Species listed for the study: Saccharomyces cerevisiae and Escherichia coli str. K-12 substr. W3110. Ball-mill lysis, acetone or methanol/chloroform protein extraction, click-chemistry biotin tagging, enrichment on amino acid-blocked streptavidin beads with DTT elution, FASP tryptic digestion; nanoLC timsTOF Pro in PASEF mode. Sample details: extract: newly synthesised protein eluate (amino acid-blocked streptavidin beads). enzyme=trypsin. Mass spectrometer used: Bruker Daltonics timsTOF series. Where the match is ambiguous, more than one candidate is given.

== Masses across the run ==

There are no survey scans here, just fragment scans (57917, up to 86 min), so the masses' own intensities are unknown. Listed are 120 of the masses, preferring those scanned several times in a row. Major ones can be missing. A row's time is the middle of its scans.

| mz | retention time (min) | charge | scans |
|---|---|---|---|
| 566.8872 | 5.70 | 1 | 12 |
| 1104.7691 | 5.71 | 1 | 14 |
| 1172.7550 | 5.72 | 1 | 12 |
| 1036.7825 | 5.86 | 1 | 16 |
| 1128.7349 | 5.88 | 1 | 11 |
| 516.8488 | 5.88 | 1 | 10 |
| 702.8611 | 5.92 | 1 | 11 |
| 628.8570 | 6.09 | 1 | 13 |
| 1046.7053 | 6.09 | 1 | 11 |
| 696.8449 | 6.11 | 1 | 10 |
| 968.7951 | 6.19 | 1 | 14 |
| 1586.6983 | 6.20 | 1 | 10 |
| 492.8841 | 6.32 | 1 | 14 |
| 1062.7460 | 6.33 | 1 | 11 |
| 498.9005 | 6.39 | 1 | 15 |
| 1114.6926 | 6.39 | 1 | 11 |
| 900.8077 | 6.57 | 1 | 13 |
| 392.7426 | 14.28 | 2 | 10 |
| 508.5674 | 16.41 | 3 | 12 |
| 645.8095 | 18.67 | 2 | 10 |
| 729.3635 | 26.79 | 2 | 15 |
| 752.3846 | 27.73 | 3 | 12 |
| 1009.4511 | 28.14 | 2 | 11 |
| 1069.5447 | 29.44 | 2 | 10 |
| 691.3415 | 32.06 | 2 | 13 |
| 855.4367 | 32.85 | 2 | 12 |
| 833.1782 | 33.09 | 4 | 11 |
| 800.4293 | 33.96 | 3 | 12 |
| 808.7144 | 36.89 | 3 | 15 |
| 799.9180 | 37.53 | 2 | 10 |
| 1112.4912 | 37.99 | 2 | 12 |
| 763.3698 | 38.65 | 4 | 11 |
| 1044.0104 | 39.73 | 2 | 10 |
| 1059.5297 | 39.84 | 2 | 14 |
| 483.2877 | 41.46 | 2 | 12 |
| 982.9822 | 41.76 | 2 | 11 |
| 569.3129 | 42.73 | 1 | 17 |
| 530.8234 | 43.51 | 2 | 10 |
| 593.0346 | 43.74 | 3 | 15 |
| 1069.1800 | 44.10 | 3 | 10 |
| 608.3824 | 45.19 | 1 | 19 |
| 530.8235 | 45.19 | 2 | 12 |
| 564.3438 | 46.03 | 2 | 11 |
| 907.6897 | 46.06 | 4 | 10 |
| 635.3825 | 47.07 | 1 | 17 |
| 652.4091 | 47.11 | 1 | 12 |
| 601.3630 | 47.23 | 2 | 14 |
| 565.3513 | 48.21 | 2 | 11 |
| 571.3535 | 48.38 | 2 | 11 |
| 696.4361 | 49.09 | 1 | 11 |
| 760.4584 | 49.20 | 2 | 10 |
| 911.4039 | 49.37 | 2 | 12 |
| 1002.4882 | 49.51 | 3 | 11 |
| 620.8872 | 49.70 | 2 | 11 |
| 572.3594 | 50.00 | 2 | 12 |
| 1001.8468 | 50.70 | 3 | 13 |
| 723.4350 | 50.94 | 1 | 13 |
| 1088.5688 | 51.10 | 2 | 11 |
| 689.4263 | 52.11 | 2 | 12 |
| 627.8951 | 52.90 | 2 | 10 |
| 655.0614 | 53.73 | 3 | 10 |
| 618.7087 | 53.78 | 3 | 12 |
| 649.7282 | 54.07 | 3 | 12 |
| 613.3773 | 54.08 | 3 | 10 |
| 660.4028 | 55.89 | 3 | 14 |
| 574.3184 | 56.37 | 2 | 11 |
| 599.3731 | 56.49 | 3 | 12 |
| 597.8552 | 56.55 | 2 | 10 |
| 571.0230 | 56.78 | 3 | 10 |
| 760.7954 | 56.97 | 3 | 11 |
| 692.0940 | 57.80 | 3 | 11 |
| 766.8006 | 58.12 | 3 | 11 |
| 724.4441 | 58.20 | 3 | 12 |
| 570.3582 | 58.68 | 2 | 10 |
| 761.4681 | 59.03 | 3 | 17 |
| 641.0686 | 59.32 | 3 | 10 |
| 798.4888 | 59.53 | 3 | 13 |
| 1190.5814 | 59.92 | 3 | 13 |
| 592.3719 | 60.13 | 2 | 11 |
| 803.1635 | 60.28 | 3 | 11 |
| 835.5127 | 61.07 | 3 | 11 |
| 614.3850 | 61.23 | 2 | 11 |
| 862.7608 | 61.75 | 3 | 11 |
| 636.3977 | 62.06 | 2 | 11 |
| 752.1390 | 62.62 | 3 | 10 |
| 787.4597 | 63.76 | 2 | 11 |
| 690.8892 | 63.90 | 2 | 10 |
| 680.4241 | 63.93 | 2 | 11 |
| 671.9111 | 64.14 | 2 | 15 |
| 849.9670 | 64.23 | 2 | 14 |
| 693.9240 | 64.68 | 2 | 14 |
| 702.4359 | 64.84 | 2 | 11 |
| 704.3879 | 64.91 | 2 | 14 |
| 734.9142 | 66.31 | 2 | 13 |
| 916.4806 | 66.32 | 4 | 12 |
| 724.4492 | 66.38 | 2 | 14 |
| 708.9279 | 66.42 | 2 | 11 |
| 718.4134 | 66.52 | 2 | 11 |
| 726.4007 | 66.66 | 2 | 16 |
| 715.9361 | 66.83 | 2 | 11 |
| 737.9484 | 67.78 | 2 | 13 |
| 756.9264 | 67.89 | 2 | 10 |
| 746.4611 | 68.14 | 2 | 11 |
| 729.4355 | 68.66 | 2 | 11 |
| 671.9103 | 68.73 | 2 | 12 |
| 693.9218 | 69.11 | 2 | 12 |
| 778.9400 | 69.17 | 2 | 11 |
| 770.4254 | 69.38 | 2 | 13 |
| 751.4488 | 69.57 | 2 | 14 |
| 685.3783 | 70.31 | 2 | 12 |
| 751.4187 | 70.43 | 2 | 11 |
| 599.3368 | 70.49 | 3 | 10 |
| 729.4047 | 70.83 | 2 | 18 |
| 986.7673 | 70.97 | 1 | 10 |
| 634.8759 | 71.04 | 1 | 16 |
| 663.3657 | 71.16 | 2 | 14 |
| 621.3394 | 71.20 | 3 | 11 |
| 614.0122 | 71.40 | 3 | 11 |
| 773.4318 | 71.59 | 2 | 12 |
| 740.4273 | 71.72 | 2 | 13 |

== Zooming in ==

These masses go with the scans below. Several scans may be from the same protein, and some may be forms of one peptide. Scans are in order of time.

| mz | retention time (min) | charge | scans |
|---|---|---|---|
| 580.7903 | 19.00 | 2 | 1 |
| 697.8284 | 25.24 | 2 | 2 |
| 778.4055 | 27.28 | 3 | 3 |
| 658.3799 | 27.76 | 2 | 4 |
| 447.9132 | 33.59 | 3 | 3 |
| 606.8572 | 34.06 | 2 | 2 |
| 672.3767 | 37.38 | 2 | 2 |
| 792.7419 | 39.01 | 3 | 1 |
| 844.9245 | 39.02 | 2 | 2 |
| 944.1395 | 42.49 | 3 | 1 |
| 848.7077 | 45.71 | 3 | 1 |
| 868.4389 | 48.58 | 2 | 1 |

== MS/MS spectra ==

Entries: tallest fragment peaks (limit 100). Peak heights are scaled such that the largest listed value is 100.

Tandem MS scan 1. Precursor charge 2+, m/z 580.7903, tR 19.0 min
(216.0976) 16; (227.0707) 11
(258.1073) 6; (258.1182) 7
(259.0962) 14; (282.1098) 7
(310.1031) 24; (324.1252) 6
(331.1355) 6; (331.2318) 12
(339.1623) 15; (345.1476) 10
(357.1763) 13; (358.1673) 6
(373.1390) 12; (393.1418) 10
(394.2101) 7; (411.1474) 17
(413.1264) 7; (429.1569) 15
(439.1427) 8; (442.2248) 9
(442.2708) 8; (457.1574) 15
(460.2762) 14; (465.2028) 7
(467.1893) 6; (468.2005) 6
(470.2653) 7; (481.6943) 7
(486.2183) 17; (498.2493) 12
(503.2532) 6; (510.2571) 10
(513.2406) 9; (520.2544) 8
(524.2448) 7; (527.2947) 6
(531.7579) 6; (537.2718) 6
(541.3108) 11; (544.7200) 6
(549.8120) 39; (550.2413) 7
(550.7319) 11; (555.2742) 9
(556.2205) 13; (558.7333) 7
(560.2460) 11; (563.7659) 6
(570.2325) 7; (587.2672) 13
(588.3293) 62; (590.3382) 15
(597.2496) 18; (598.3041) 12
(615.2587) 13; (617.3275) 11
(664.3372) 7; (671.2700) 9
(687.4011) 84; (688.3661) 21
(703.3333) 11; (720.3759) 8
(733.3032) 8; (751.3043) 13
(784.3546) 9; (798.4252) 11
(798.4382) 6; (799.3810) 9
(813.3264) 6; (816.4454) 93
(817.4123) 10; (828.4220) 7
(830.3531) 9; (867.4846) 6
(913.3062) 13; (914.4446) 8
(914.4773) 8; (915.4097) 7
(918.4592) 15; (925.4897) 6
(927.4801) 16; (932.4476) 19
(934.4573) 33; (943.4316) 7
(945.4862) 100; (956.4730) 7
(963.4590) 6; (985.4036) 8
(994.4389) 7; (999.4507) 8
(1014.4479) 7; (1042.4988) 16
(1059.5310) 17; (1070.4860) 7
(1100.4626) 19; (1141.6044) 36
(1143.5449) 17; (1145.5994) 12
Best match: TNEEVQELAK
P(correct): 99%
Protein: Phosphoenolpyruvate synthase (ppsA, P23538)
Ion assignments:
216.0976 → b2
331.2318 → y3
357.1763 → internal EVQ
457.1574 → b4-NH3
460.2762 → y4
486.2183 → internal EEVQ
556.2205 → b5-NH3
588.3293 → y5
687.4011 → y6
798.4382 → y7-H2O
813.3264 → b7-NH3
816.4454 → y7
830.3531 → b7
927.4801 → y8-H2O
943.4316 → b8
945.4862 → y8
1042.4988 → y9-NH3
1059.5310 → y9

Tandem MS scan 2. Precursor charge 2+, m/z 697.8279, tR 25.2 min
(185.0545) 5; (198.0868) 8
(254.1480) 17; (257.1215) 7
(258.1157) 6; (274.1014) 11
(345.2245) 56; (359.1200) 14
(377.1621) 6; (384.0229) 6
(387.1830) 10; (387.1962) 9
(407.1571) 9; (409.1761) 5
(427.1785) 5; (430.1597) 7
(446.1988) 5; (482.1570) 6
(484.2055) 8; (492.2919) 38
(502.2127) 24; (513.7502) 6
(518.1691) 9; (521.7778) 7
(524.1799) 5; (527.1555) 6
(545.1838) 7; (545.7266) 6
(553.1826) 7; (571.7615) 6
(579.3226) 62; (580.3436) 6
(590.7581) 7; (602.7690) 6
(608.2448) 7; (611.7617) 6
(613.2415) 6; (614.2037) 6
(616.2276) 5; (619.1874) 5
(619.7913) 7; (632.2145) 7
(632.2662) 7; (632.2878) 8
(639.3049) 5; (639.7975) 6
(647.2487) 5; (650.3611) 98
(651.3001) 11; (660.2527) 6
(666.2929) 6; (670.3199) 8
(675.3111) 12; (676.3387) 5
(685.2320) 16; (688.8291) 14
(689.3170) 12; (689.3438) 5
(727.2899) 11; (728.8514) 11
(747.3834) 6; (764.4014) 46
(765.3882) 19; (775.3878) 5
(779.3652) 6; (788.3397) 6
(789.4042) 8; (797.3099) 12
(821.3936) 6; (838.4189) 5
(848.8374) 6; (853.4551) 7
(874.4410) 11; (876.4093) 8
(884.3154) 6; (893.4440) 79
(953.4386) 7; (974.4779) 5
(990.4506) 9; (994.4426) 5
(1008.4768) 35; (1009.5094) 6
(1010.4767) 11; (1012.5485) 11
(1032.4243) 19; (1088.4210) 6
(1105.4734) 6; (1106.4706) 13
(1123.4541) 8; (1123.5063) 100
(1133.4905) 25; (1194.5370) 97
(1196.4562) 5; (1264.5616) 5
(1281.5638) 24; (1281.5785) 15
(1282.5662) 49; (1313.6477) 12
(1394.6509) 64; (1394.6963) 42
Best match: LSADDENASFAVR
P(correct): 99%
Protein: Phosphoenolpyruvate synthase (ppsA, P23538)
Ion assignments:
254.1480 → b3-H2O
274.1014 → internal SAD
345.2245 → y3
359.1200 → internal DEN
387.1830 → b4
484.2055 → b5-H2O
492.2919 → y4
502.2127 → b5
579.3226 → y5
613.2415 → b6-H2O
632.2878 → y12-H2O^2
650.3611 → y6
688.8291 → parent-H2O^2
689.3170 → parent-NH3^2
727.2899 → b7-H2O
747.3834 → y7-NH3
764.4014 → y7
876.4093 → y8-NH3
893.4440 → y8
990.4506 → y9-H2O
1008.4768 → y9
1032.4243 → b10-H2O
1106.4706 → y10-NH3
1123.5063 → y10
1194.5370 → y11
1281.5638 → y12
1394.6509 → parent

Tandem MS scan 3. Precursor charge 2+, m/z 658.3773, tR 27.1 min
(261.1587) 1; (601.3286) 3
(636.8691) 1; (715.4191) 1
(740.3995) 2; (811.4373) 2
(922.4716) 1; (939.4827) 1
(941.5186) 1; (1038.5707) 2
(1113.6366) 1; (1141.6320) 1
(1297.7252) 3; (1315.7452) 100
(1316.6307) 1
Best match: FIVQARPETVR
P(correct): 90%
Protein: Phosphoenolpyruvate synthase (ppsA, P23538)
Ion assignments:
261.1587 → b2
601.3286 → y5
715.4191 → b6
740.3995 → y6-NH3
811.4373 → y7-NH3
941.5186 → b8
1038.5707 → y9-NH3
1113.6366 → a10
1141.6320 → b10
1315.7452 → parent

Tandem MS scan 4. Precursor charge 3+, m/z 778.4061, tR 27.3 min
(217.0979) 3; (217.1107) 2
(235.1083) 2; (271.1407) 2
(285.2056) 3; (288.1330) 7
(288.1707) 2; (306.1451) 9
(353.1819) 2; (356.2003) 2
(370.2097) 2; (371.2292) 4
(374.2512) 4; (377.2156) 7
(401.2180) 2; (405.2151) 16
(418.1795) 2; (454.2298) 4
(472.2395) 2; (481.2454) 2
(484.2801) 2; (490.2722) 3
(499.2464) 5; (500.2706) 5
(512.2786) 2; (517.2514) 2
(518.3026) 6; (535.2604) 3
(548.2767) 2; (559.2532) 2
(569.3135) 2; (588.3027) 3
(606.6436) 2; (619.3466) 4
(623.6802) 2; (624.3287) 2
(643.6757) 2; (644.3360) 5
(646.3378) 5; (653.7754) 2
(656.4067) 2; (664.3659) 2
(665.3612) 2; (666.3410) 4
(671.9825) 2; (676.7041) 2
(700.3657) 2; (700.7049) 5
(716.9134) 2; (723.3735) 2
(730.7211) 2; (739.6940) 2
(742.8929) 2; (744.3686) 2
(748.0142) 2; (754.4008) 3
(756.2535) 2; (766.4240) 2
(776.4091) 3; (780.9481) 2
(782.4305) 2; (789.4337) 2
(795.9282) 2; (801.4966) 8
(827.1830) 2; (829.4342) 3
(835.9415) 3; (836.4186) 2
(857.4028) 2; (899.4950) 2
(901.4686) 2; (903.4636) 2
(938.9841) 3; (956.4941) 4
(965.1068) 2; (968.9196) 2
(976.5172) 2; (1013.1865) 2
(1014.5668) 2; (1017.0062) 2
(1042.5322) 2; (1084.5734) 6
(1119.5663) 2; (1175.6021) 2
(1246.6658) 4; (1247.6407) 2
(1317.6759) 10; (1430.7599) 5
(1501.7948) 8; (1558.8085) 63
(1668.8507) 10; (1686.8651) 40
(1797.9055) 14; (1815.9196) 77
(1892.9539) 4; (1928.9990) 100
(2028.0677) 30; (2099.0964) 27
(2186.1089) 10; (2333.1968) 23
Best match: FSAVLEQGAIAAGSDDKAIDKAR
P(correct): 99%
Protein: Putative NAD(P)H nitroreductase YdjA (ydjA, P0ACY2)
Ion assignments:
217.0979 → b2-H2O
235.1083 → b2
288.1330 → b3-H2O
306.1451 → b3
370.2097 → internal QGAI
371.2292 → internal SAVL
374.2512 → y3
377.2156 → a4
405.2151 → b4
518.3026 → b5
588.3027 → y11^2
742.8929 → y15-NH3^2
801.4966 → y7
899.4950 → y8-NH3
903.4636 → b9
956.4941 → y19-NH3^2
1084.5734 → y22-H2O^2
1175.6021 → y11
1317.6759 → y13
1430.7599 → y14
1501.7948 → y15
1558.8085 → y16
1668.8507 → y17-H2O
1686.8651 → y17
1797.9055 → y18-H2O
1815.9196 → y18
1928.9990 → y19
2028.0677 → y20
2099.0964 → y21
2186.1089 → y22
2333.1968 → parent

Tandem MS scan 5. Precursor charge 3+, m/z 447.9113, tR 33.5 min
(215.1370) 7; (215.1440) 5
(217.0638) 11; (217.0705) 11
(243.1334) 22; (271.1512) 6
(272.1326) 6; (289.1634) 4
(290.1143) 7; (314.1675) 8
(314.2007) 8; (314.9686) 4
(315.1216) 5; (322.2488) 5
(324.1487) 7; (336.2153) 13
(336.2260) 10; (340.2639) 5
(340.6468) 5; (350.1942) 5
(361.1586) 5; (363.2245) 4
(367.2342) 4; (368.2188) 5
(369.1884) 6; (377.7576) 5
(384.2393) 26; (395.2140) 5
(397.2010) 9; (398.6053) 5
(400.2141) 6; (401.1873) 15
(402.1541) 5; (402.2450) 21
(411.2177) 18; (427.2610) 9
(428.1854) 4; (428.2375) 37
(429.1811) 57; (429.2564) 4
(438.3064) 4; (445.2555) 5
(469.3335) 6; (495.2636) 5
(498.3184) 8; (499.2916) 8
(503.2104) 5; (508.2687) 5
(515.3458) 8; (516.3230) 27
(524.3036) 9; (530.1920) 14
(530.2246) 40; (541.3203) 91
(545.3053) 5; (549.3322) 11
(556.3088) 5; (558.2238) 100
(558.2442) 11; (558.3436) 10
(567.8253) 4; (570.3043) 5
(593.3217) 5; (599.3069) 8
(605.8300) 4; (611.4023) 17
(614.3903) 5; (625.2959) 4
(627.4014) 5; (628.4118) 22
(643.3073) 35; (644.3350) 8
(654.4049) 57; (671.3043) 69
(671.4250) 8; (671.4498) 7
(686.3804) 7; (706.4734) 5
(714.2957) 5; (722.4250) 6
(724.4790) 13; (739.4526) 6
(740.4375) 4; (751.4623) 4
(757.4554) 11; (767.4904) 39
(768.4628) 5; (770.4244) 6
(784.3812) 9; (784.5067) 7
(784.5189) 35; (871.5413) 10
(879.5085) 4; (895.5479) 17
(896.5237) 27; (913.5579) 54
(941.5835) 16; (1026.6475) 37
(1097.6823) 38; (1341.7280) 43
Best match: M(+15.99)D(-18.01)ALELLINRR
P(correct): 90%
Protein: Putative NAD(P)H nitroreductase YdjA (ydjA, P0ACY2)
Ion assignments:
215.1370 → internal LE-CO
217.0638 → a2
243.1334 → internal LE
271.1512 → internal NR
314.1675 → internal ALE
336.2153 → y5^2
428.2375 → y3-NH3
429.1811 → b4
445.2555 → y3
530.2246 → a5
541.3203 → y4-NH3
549.3322 → y9^2
558.2238 → b5
558.3436 → y4
643.3073 → a6
654.4049 → y5-NH3
671.3043 → b6
671.4250 → y5
767.4904 → y6-NH3
784.3812 → b7
784.5189 → y6
895.5479 → y7-H2O
896.5237 → y7-NH3
913.5579 → y7
1026.6475 → y8
1097.6823 → y9
1341.7280 → parent

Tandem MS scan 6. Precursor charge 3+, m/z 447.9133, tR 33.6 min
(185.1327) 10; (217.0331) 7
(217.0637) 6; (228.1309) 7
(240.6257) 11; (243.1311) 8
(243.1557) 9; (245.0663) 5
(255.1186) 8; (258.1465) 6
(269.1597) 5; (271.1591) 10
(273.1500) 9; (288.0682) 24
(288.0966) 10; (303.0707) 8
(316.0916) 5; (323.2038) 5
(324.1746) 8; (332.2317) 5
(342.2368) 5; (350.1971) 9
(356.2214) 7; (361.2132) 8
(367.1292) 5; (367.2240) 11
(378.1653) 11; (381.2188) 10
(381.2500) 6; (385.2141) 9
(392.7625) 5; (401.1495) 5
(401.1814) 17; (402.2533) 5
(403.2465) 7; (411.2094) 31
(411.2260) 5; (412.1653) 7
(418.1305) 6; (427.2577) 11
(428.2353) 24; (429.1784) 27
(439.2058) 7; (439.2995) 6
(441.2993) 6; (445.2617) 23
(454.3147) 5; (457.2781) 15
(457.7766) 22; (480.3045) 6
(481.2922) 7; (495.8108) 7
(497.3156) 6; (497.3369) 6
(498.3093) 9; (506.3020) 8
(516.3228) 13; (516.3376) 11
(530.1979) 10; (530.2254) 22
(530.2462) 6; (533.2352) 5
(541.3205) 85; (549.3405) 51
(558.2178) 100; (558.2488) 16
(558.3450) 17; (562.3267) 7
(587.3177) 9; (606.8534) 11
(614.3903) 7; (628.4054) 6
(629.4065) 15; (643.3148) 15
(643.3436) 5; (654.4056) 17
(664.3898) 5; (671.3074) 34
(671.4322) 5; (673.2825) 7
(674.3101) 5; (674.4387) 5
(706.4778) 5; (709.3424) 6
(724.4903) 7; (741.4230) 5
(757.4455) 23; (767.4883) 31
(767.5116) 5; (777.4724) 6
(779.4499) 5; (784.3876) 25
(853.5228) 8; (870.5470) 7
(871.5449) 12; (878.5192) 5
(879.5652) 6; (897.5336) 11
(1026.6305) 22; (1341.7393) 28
Same precursor as scan 5 and at about the same time. Recurring here: that scan's b5, b6, b7, y3, y4, y5, y8 and y9^2.
Best match: M(+15.99)D(-18.01)ALELLINRR
P(correct): 90%
Protein: Putative NAD(P)H nitroreductase YdjA (ydjA, P0ACY2)
Ion assignments:
217.0637 → a2
243.1311 → internal LE
271.1591 → y4-NH3^2
288.0966 → a3
316.0916 → b3
392.7625 → y6^2
401.1814 → a4
428.2353 → y3-NH3
429.1784 → b4
445.2617 → y3
457.2781 → y7^2
497.3156 → internal LINR
530.2254 → a5
541.3205 → y4-NH3
549.3405 → y9^2
558.2178 → b5
558.3450 → y4
654.4056 → y5-NH3
671.3074 → b6
671.4322 → y5
767.4883 → y6-NH3
784.3876 → b7
1026.6305 → y8

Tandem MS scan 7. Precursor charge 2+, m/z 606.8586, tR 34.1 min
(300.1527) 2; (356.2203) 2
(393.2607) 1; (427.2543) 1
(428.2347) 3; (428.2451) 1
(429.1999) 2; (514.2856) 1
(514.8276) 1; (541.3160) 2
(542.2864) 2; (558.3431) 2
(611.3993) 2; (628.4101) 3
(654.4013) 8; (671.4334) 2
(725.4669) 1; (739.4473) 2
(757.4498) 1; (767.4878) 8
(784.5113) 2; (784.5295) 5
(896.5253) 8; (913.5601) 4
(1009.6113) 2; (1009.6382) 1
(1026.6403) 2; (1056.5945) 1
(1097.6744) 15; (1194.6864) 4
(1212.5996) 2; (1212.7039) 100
Relative to scan 5, this peptide measures about 129.01 Da lighter. The peaks in common include that scan's y4, y5, y6, y7, y8 and y9. Shifted by that mass: that scan's b6 to 542.2864 (b5 here).
Best match: DALELLINRR
P(correct): 99%
Protein: Putative NAD(P)H nitroreductase YdjA (ydjA, P0ACY2)
Ion assignments:
300.1527 → b3
356.2203 → internal LEL
427.2543 → y3-H2O
428.2347 → y3-NH3
429.1999 → b4
514.2856 → a5
541.3160 → y4-NH3
542.2864 → b5
558.3431 → y4
654.4013 → y5-NH3
671.4334 → y5
767.4878 → y6-NH3
784.5113 → y6
896.5253 → y7-NH3
913.5601 → y7
1009.6113 → y8-NH3
1026.6403 → y8
1097.6744 → y9
1212.7039 → parent

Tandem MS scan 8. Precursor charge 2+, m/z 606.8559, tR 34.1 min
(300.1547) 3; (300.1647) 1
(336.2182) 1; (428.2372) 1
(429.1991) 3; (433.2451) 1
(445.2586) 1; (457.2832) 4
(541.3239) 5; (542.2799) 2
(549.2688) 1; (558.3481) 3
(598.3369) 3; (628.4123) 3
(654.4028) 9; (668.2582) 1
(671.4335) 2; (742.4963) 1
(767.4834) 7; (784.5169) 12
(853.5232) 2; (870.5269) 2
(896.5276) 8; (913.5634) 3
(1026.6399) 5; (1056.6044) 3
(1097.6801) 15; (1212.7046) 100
The same precursor as scan 7 and at about the same time. Shared peaks include scan 7's b4, b5, y4, y5, y6, y7, y8 and y9.
Best match: DALELLINRR
P(correct): 99%
Protein: Putative NAD(P)H nitroreductase YdjA (ydjA, P0ACY2)
Ion assignments:
300.1547 → b3
336.2182 → y5^2
428.2372 → y3-NH3
429.1991 → b4
445.2586 → y3
457.2832 → y7^2
541.3239 → y4-NH3
542.2799 → b5
558.3481 → y4
598.3369 → parent-NH3^2
654.4028 → y5-NH3
671.4335 → y5
767.4834 → y6-NH3
784.5169 → y6
896.5276 → y7-NH3
913.5634 → y7
1026.6399 → y8
1097.6801 → y9
1212.7046 → parent

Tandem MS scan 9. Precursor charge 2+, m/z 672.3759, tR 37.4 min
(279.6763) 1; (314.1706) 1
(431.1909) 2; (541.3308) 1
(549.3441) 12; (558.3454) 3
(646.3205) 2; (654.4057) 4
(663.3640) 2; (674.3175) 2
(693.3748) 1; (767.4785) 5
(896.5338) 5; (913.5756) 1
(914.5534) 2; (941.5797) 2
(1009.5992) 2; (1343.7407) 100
Against scan 7, the neutral mass is about 131.03 Da heavier. Shared peaks include that scan's y4 and y7. Shifted by that mass: that scan's b3 to 431.1909 (b4 here).
Best match: MDALELLINRR
P(correct): 90%
Protein: Putative NAD(P)H nitroreductase YdjA (ydjA, P0ACY2)
Ion assignments:
314.1706 → internal ALE
431.1909 → b4
541.3308 → y4-NH3
549.3441 → y9^2
558.3454 → y4
654.4057 → y5-NH3
663.3640 → parent-H2O^2
767.4785 → y6-NH3
896.5338 → y7-NH3
913.5756 → y7
1009.5992 → y8-NH3
1343.7407 → parent

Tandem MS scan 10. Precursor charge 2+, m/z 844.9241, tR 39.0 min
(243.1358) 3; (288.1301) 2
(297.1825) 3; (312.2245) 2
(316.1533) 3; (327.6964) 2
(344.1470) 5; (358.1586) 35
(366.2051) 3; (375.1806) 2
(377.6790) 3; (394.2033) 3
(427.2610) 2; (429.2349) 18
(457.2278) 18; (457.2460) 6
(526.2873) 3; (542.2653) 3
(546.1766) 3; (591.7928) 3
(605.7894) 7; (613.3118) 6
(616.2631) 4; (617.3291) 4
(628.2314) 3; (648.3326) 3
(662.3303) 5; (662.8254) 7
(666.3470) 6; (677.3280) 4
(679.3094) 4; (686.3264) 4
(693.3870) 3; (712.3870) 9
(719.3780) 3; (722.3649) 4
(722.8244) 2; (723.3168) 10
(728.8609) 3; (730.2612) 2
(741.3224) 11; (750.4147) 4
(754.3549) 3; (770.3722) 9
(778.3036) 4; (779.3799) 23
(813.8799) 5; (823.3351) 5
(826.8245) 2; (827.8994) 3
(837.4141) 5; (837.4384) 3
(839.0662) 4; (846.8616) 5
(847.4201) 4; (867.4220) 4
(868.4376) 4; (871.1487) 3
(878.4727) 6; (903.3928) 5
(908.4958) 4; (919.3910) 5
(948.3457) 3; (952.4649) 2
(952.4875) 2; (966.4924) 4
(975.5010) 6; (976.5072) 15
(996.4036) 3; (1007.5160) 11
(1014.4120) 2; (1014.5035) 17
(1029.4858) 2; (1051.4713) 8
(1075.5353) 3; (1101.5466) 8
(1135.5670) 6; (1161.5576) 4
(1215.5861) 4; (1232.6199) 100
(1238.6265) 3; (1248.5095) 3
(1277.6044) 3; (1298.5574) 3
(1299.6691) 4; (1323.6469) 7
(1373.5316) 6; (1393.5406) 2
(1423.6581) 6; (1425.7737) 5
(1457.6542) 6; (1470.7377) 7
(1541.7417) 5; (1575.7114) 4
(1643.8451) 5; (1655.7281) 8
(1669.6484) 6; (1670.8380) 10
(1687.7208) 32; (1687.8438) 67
Best match: IEDVPQEQRDIFSL
P(correct): 99%
Protein: Phosphoenolpyruvate synthase (ppsA, P23538)
Ion assignments:
243.1358 → b2
344.1470 → internal EDV
358.1586 → b3
366.2051 → y3
429.2349 → a4
457.2278 → b4
542.2653 → internal QEQR
605.7894 → b10^2
662.3303 → b11^2
666.3470 → y11^2
750.4147 → y6
770.3722 → b13-H2O^2
779.3799 → b13^2
878.4727 → y7
1007.5160 → y8
1135.5670 → y9
1215.5861 → y10-NH3
1232.6199 → y10
1323.6469 → b11
1470.7377 → b12

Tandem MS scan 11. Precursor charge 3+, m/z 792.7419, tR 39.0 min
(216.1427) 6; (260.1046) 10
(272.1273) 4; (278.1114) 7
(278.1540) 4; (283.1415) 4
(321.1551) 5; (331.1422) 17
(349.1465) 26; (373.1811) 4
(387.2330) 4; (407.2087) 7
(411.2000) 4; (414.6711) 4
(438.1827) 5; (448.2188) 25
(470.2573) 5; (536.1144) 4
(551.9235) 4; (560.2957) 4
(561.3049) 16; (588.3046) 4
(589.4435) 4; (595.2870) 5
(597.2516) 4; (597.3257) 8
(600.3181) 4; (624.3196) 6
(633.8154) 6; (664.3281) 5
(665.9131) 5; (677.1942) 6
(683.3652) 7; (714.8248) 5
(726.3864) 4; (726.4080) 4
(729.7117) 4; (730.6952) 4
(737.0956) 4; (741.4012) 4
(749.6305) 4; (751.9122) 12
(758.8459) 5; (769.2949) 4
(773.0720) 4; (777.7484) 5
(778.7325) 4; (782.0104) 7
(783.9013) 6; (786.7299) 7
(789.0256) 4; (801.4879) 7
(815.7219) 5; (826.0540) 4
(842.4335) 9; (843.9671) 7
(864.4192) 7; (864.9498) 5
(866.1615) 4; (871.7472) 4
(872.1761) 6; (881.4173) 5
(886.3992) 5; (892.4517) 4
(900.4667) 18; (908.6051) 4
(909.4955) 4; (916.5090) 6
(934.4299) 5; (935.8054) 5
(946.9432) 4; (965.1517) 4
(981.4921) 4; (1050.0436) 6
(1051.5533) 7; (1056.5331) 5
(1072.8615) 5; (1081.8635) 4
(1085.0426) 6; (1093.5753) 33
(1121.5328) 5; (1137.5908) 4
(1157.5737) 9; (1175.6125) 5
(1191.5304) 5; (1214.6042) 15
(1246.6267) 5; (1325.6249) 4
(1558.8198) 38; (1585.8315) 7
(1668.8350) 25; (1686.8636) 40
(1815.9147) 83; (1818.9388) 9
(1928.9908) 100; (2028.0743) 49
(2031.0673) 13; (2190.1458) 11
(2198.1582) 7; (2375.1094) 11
Compared with scan 4, this peptide measures about 43.01 Da heavier. Recurring here: that scan's y7, y11, y11^2, y16, y17, y18, y19 and y20. Shifted by that mass: that scan's b2 to 278.1114, b3 to 349.1465, b4 to 448.2188, b5 to 561.3049.
Best match: (+43.01)-FSAVLEQGAIAAGSDDKAIDKAR
P(correct): 80%
Protein: Putative NAD(P)H nitroreductase YdjA (ydjA, P0ACY2), if the peptide is right
Ion assignments:
260.1046 → b2-H2O
278.1114 → b2
321.1551 → a3
331.1422 → b3-H2O
349.1465 → b3
448.2188 → b4
470.2573 → internal VLEQ
561.3049 → b5
588.3046 → y11^2
786.7299 → parent-H2O^3
801.4879 → y7
916.5090 → y8
1050.0436 → y21^2
1085.0426 → y22-NH3^2
1093.5753 → y22^2
1157.5737 → y11-H2O
1175.6125 → y11
1246.6267 → y12
1558.8198 → y16
1668.8350 → y17-H2O
1686.8636 → y17
1815.9147 → y18
1928.9908 → y19
2028.0743 → y20

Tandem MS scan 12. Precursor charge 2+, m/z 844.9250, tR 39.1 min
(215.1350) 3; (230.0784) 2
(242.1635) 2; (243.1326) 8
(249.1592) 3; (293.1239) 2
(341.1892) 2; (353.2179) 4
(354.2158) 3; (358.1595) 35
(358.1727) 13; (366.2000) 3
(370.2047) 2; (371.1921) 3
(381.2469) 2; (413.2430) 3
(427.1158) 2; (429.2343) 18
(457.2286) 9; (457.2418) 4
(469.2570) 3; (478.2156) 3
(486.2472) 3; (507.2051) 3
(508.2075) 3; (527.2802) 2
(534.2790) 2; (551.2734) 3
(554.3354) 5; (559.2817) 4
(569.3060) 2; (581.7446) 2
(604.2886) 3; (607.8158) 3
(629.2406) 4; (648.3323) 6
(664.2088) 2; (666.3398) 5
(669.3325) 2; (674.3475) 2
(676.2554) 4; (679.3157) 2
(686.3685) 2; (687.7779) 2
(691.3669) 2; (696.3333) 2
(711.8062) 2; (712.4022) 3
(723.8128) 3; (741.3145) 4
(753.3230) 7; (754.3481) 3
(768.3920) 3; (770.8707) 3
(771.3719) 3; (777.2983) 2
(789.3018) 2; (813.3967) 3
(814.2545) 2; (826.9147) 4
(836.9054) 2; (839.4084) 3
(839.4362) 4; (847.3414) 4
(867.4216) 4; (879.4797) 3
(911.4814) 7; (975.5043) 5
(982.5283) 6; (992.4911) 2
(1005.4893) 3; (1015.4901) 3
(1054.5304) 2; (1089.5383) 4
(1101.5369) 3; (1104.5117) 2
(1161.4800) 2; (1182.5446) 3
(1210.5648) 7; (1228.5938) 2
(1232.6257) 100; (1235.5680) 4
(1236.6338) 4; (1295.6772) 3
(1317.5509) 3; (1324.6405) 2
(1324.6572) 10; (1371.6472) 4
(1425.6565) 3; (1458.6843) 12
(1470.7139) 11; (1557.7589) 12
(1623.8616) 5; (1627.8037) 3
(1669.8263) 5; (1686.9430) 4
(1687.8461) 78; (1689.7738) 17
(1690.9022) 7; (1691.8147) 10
Same precursor as scan 10 and at about the same time. Recurring here: that scan's b2, b3, b4, b12, y3, y10 and y11^2.
Best match: IEDVPQEQRDIFSL
P(correct): 98%
Protein: Phosphoenolpyruvate synthase (ppsA, P23538)
Ion assignments:
215.1350 → a2
243.1326 → b2
358.1595 → b3
366.2000 → y3
429.2343 → a4
457.2286 → b4
559.2817 → y9-H2O^2
607.8158 → y10-H2O^2
666.3398 → y11^2
754.3481 → internal PQEQRD
770.8707 → b13-NH3^2
771.3719 → b13-NH3^2 iso1
1210.5648 → b10
1232.6257 → y10
1470.7139 → b12
1557.7589 → b13

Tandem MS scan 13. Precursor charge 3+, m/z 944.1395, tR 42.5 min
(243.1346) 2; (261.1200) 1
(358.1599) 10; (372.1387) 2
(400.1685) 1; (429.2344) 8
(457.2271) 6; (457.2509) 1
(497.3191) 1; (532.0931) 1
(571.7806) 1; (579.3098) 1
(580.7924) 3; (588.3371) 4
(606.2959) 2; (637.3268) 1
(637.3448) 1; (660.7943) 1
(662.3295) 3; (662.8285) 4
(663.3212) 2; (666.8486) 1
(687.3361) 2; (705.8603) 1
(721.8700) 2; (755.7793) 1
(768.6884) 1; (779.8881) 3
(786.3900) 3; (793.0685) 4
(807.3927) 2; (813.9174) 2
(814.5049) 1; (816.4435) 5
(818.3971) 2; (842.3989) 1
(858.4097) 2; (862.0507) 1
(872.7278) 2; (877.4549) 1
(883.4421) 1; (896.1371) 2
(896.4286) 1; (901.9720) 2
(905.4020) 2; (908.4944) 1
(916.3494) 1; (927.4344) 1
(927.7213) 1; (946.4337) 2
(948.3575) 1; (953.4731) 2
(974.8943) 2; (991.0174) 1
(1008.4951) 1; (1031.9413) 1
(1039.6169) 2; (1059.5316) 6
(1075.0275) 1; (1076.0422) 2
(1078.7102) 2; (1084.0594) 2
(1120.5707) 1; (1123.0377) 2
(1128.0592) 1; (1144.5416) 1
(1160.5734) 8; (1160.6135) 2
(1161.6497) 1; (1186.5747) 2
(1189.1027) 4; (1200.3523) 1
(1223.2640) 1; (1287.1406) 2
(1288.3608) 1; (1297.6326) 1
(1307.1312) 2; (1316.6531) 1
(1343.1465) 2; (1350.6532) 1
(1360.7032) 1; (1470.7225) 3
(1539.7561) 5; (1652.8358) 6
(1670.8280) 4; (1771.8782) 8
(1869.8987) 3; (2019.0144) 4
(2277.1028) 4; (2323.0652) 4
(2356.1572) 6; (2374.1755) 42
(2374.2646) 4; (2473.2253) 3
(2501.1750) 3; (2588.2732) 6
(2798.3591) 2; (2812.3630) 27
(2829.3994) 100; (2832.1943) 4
Relative to scan 12, the neutral mass is about 1141.56 Da heavier. Shared peaks include that scan's b2, b3, b4 and b12. Moved by the same mass: that scan's y10 to 2374.1755 (y20 here).
Best match: IEDVPQEQRDIFSLTNEEVQELAK
P(correct): 99%
Protein: Phosphoenolpyruvate synthase (ppsA, P23538)
Ion assignments:
243.1346 → b2
358.1599 → b3
429.2344 → a4
457.2271 → b4
571.7806 → y10-H2O^2
580.7924 → y10^2
588.3371 → y5
637.3268 → y11^2
662.3295 → b11^2
662.8285 → b11^2 iso1
816.4435 → y7
1059.5316 → y9
1075.0275 → y18^2
1160.5734 → y10
1307.1312 → b22^2
1350.6532 → y23-NH3^2
1360.7032 → y12
1470.7225 → b12
1539.7561 → b13-H2O
1652.8358 → b14-H2O
1670.8280 → b14
1771.8782 → b15
2277.1028 → y19
2356.1572 → y20-H2O
2374.1755 → y20
2473.2253 → y21
2588.2732 → y22

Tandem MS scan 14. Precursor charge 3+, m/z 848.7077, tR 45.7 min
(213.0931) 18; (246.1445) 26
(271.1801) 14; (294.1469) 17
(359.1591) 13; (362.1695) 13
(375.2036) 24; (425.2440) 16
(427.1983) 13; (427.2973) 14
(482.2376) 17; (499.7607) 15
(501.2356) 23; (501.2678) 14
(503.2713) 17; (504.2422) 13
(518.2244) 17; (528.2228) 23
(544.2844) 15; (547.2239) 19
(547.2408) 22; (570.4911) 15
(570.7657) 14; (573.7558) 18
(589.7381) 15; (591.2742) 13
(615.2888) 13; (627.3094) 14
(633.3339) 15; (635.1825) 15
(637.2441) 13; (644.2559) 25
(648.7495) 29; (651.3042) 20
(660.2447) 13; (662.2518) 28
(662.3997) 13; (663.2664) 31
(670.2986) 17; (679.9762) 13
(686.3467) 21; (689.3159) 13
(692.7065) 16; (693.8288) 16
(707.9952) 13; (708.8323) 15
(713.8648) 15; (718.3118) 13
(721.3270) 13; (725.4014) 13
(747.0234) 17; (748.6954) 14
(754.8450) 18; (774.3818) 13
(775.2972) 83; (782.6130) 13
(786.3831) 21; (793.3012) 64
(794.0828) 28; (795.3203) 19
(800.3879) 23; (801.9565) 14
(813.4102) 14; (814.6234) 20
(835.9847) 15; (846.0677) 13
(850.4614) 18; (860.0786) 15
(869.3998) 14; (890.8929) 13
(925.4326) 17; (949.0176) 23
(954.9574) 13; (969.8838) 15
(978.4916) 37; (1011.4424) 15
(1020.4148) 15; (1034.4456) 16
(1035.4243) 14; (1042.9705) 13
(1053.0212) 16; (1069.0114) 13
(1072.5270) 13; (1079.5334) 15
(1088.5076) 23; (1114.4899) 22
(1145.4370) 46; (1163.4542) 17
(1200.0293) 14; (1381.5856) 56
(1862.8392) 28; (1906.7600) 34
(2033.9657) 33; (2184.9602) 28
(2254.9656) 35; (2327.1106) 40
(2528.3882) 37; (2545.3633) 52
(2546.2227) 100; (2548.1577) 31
Best match: SSATAEDMPDASFAGQQETFLNVQ
P(correct): 85%
Protein: Phosphoenolpyruvate synthase (ppsA, P23538)
Ion assignments:
246.1445 → y2
547.2408 → b6
644.2559 → b7-H2O
662.2518 → b7
775.2972 → b8-H2O
793.3012 → b8
978.4916 → y8
1145.4370 → b12-H2O
1163.4542 → b12
1906.7600 → b19-H2O
2184.9602 → b21

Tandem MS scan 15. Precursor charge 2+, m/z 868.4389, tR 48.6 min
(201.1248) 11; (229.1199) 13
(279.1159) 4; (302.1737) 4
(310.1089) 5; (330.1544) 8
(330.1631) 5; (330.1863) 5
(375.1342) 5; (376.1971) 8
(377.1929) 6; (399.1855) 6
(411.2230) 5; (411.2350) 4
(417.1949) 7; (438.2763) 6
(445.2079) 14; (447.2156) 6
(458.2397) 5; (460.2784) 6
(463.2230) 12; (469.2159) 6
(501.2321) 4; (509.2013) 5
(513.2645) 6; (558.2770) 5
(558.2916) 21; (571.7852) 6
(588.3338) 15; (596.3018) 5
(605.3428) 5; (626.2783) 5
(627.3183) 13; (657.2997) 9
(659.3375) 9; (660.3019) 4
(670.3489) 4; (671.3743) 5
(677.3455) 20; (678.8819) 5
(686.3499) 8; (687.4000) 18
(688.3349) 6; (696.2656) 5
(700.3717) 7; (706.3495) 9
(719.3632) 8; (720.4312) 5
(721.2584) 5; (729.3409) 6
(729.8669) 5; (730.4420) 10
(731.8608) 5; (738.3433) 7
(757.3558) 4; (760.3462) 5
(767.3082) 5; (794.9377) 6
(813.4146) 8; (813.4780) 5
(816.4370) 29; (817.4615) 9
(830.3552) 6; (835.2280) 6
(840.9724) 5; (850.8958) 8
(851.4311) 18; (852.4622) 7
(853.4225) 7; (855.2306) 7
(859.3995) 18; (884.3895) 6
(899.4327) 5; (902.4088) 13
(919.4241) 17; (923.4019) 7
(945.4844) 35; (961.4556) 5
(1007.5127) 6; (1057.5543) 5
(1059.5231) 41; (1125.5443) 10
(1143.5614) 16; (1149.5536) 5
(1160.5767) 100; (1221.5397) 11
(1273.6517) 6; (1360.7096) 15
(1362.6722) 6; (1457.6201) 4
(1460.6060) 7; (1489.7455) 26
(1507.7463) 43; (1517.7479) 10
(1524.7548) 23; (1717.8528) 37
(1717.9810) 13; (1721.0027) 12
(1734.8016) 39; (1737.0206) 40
Compared with scan 1, this peptide measures about 575.30 Da heavier. Recurring here: scan 1's y4, y5, y6, y7, y8 and y9.
Best match: DIFSLTNEEVQELAK
P(correct): 99%
Protein: Phosphoenolpyruvate synthase (ppsA, P23538)
Ion assignments:
201.1248 → a2
229.1199 → b2
445.2079 → b4-H2O
460.2784 → y4
463.2230 → b4
558.2916 → b5-H2O
571.7852 → y10-H2O^2
588.3338 → y5
659.3375 → b6-H2O
677.3455 → b6
687.4000 → y6
816.4370 → y7
902.4088 → b8-H2O
945.4844 → y8
1059.5231 → y9
1143.5614 → y10-NH3
1160.5767 → y10
1273.6517 → y11
1360.7096 → y12
1489.7455 → y13-H2O
1507.7463 → y13

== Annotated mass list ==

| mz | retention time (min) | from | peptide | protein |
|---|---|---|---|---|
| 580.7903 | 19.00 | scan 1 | TNEEVQELAK | ppsA |
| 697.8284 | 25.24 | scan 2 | LSADDENASFAVR | ppsA |
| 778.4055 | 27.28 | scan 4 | FSAVLEQGAIAAGSDDKAIDKAR | ydjA |
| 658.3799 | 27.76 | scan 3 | FIVQARPETVR | ppsA |
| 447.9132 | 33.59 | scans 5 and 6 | M(+15.99)D(-18.01)ALELLINRR | ydjA |
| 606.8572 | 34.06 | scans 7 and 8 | DALELLINRR | ydjA |
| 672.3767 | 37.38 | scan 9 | MDALELLINRR | ydjA |
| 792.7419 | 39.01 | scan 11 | (+43.01)-FSAVLEQGAIAAGSDDKAIDKAR (uncertain) | ydjA, if the peptide is right |
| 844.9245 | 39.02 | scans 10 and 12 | IEDVPQEQRDIFSL | ppsA |
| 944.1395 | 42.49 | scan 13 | IEDVPQEQRDIFSLTNEEVQELAK | ppsA |
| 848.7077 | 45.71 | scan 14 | SSATAEDMPDASFAGQQETFLNVQ | ppsA |
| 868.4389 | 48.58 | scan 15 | DIFSLTNEEVQELAK | ppsA |

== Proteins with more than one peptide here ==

- Scans 1, 2, 3, 10, 12, 13, 14 and 15: 7 peptides of Phosphoenolpyruvate synthase (ppsA, P23538). These scans cover residues 115-151, 281-304 and 331-341 of its 792 residues.
- Scans 4, 5, 6, 7, 8 and 9: 3 peptides of Putative NAD(P)H nitroreductase YdjA (ydjA, P0ACY2). These scans cover residues 1-11 and 58-80 of its 183 residues. Scan 11 may belong here too.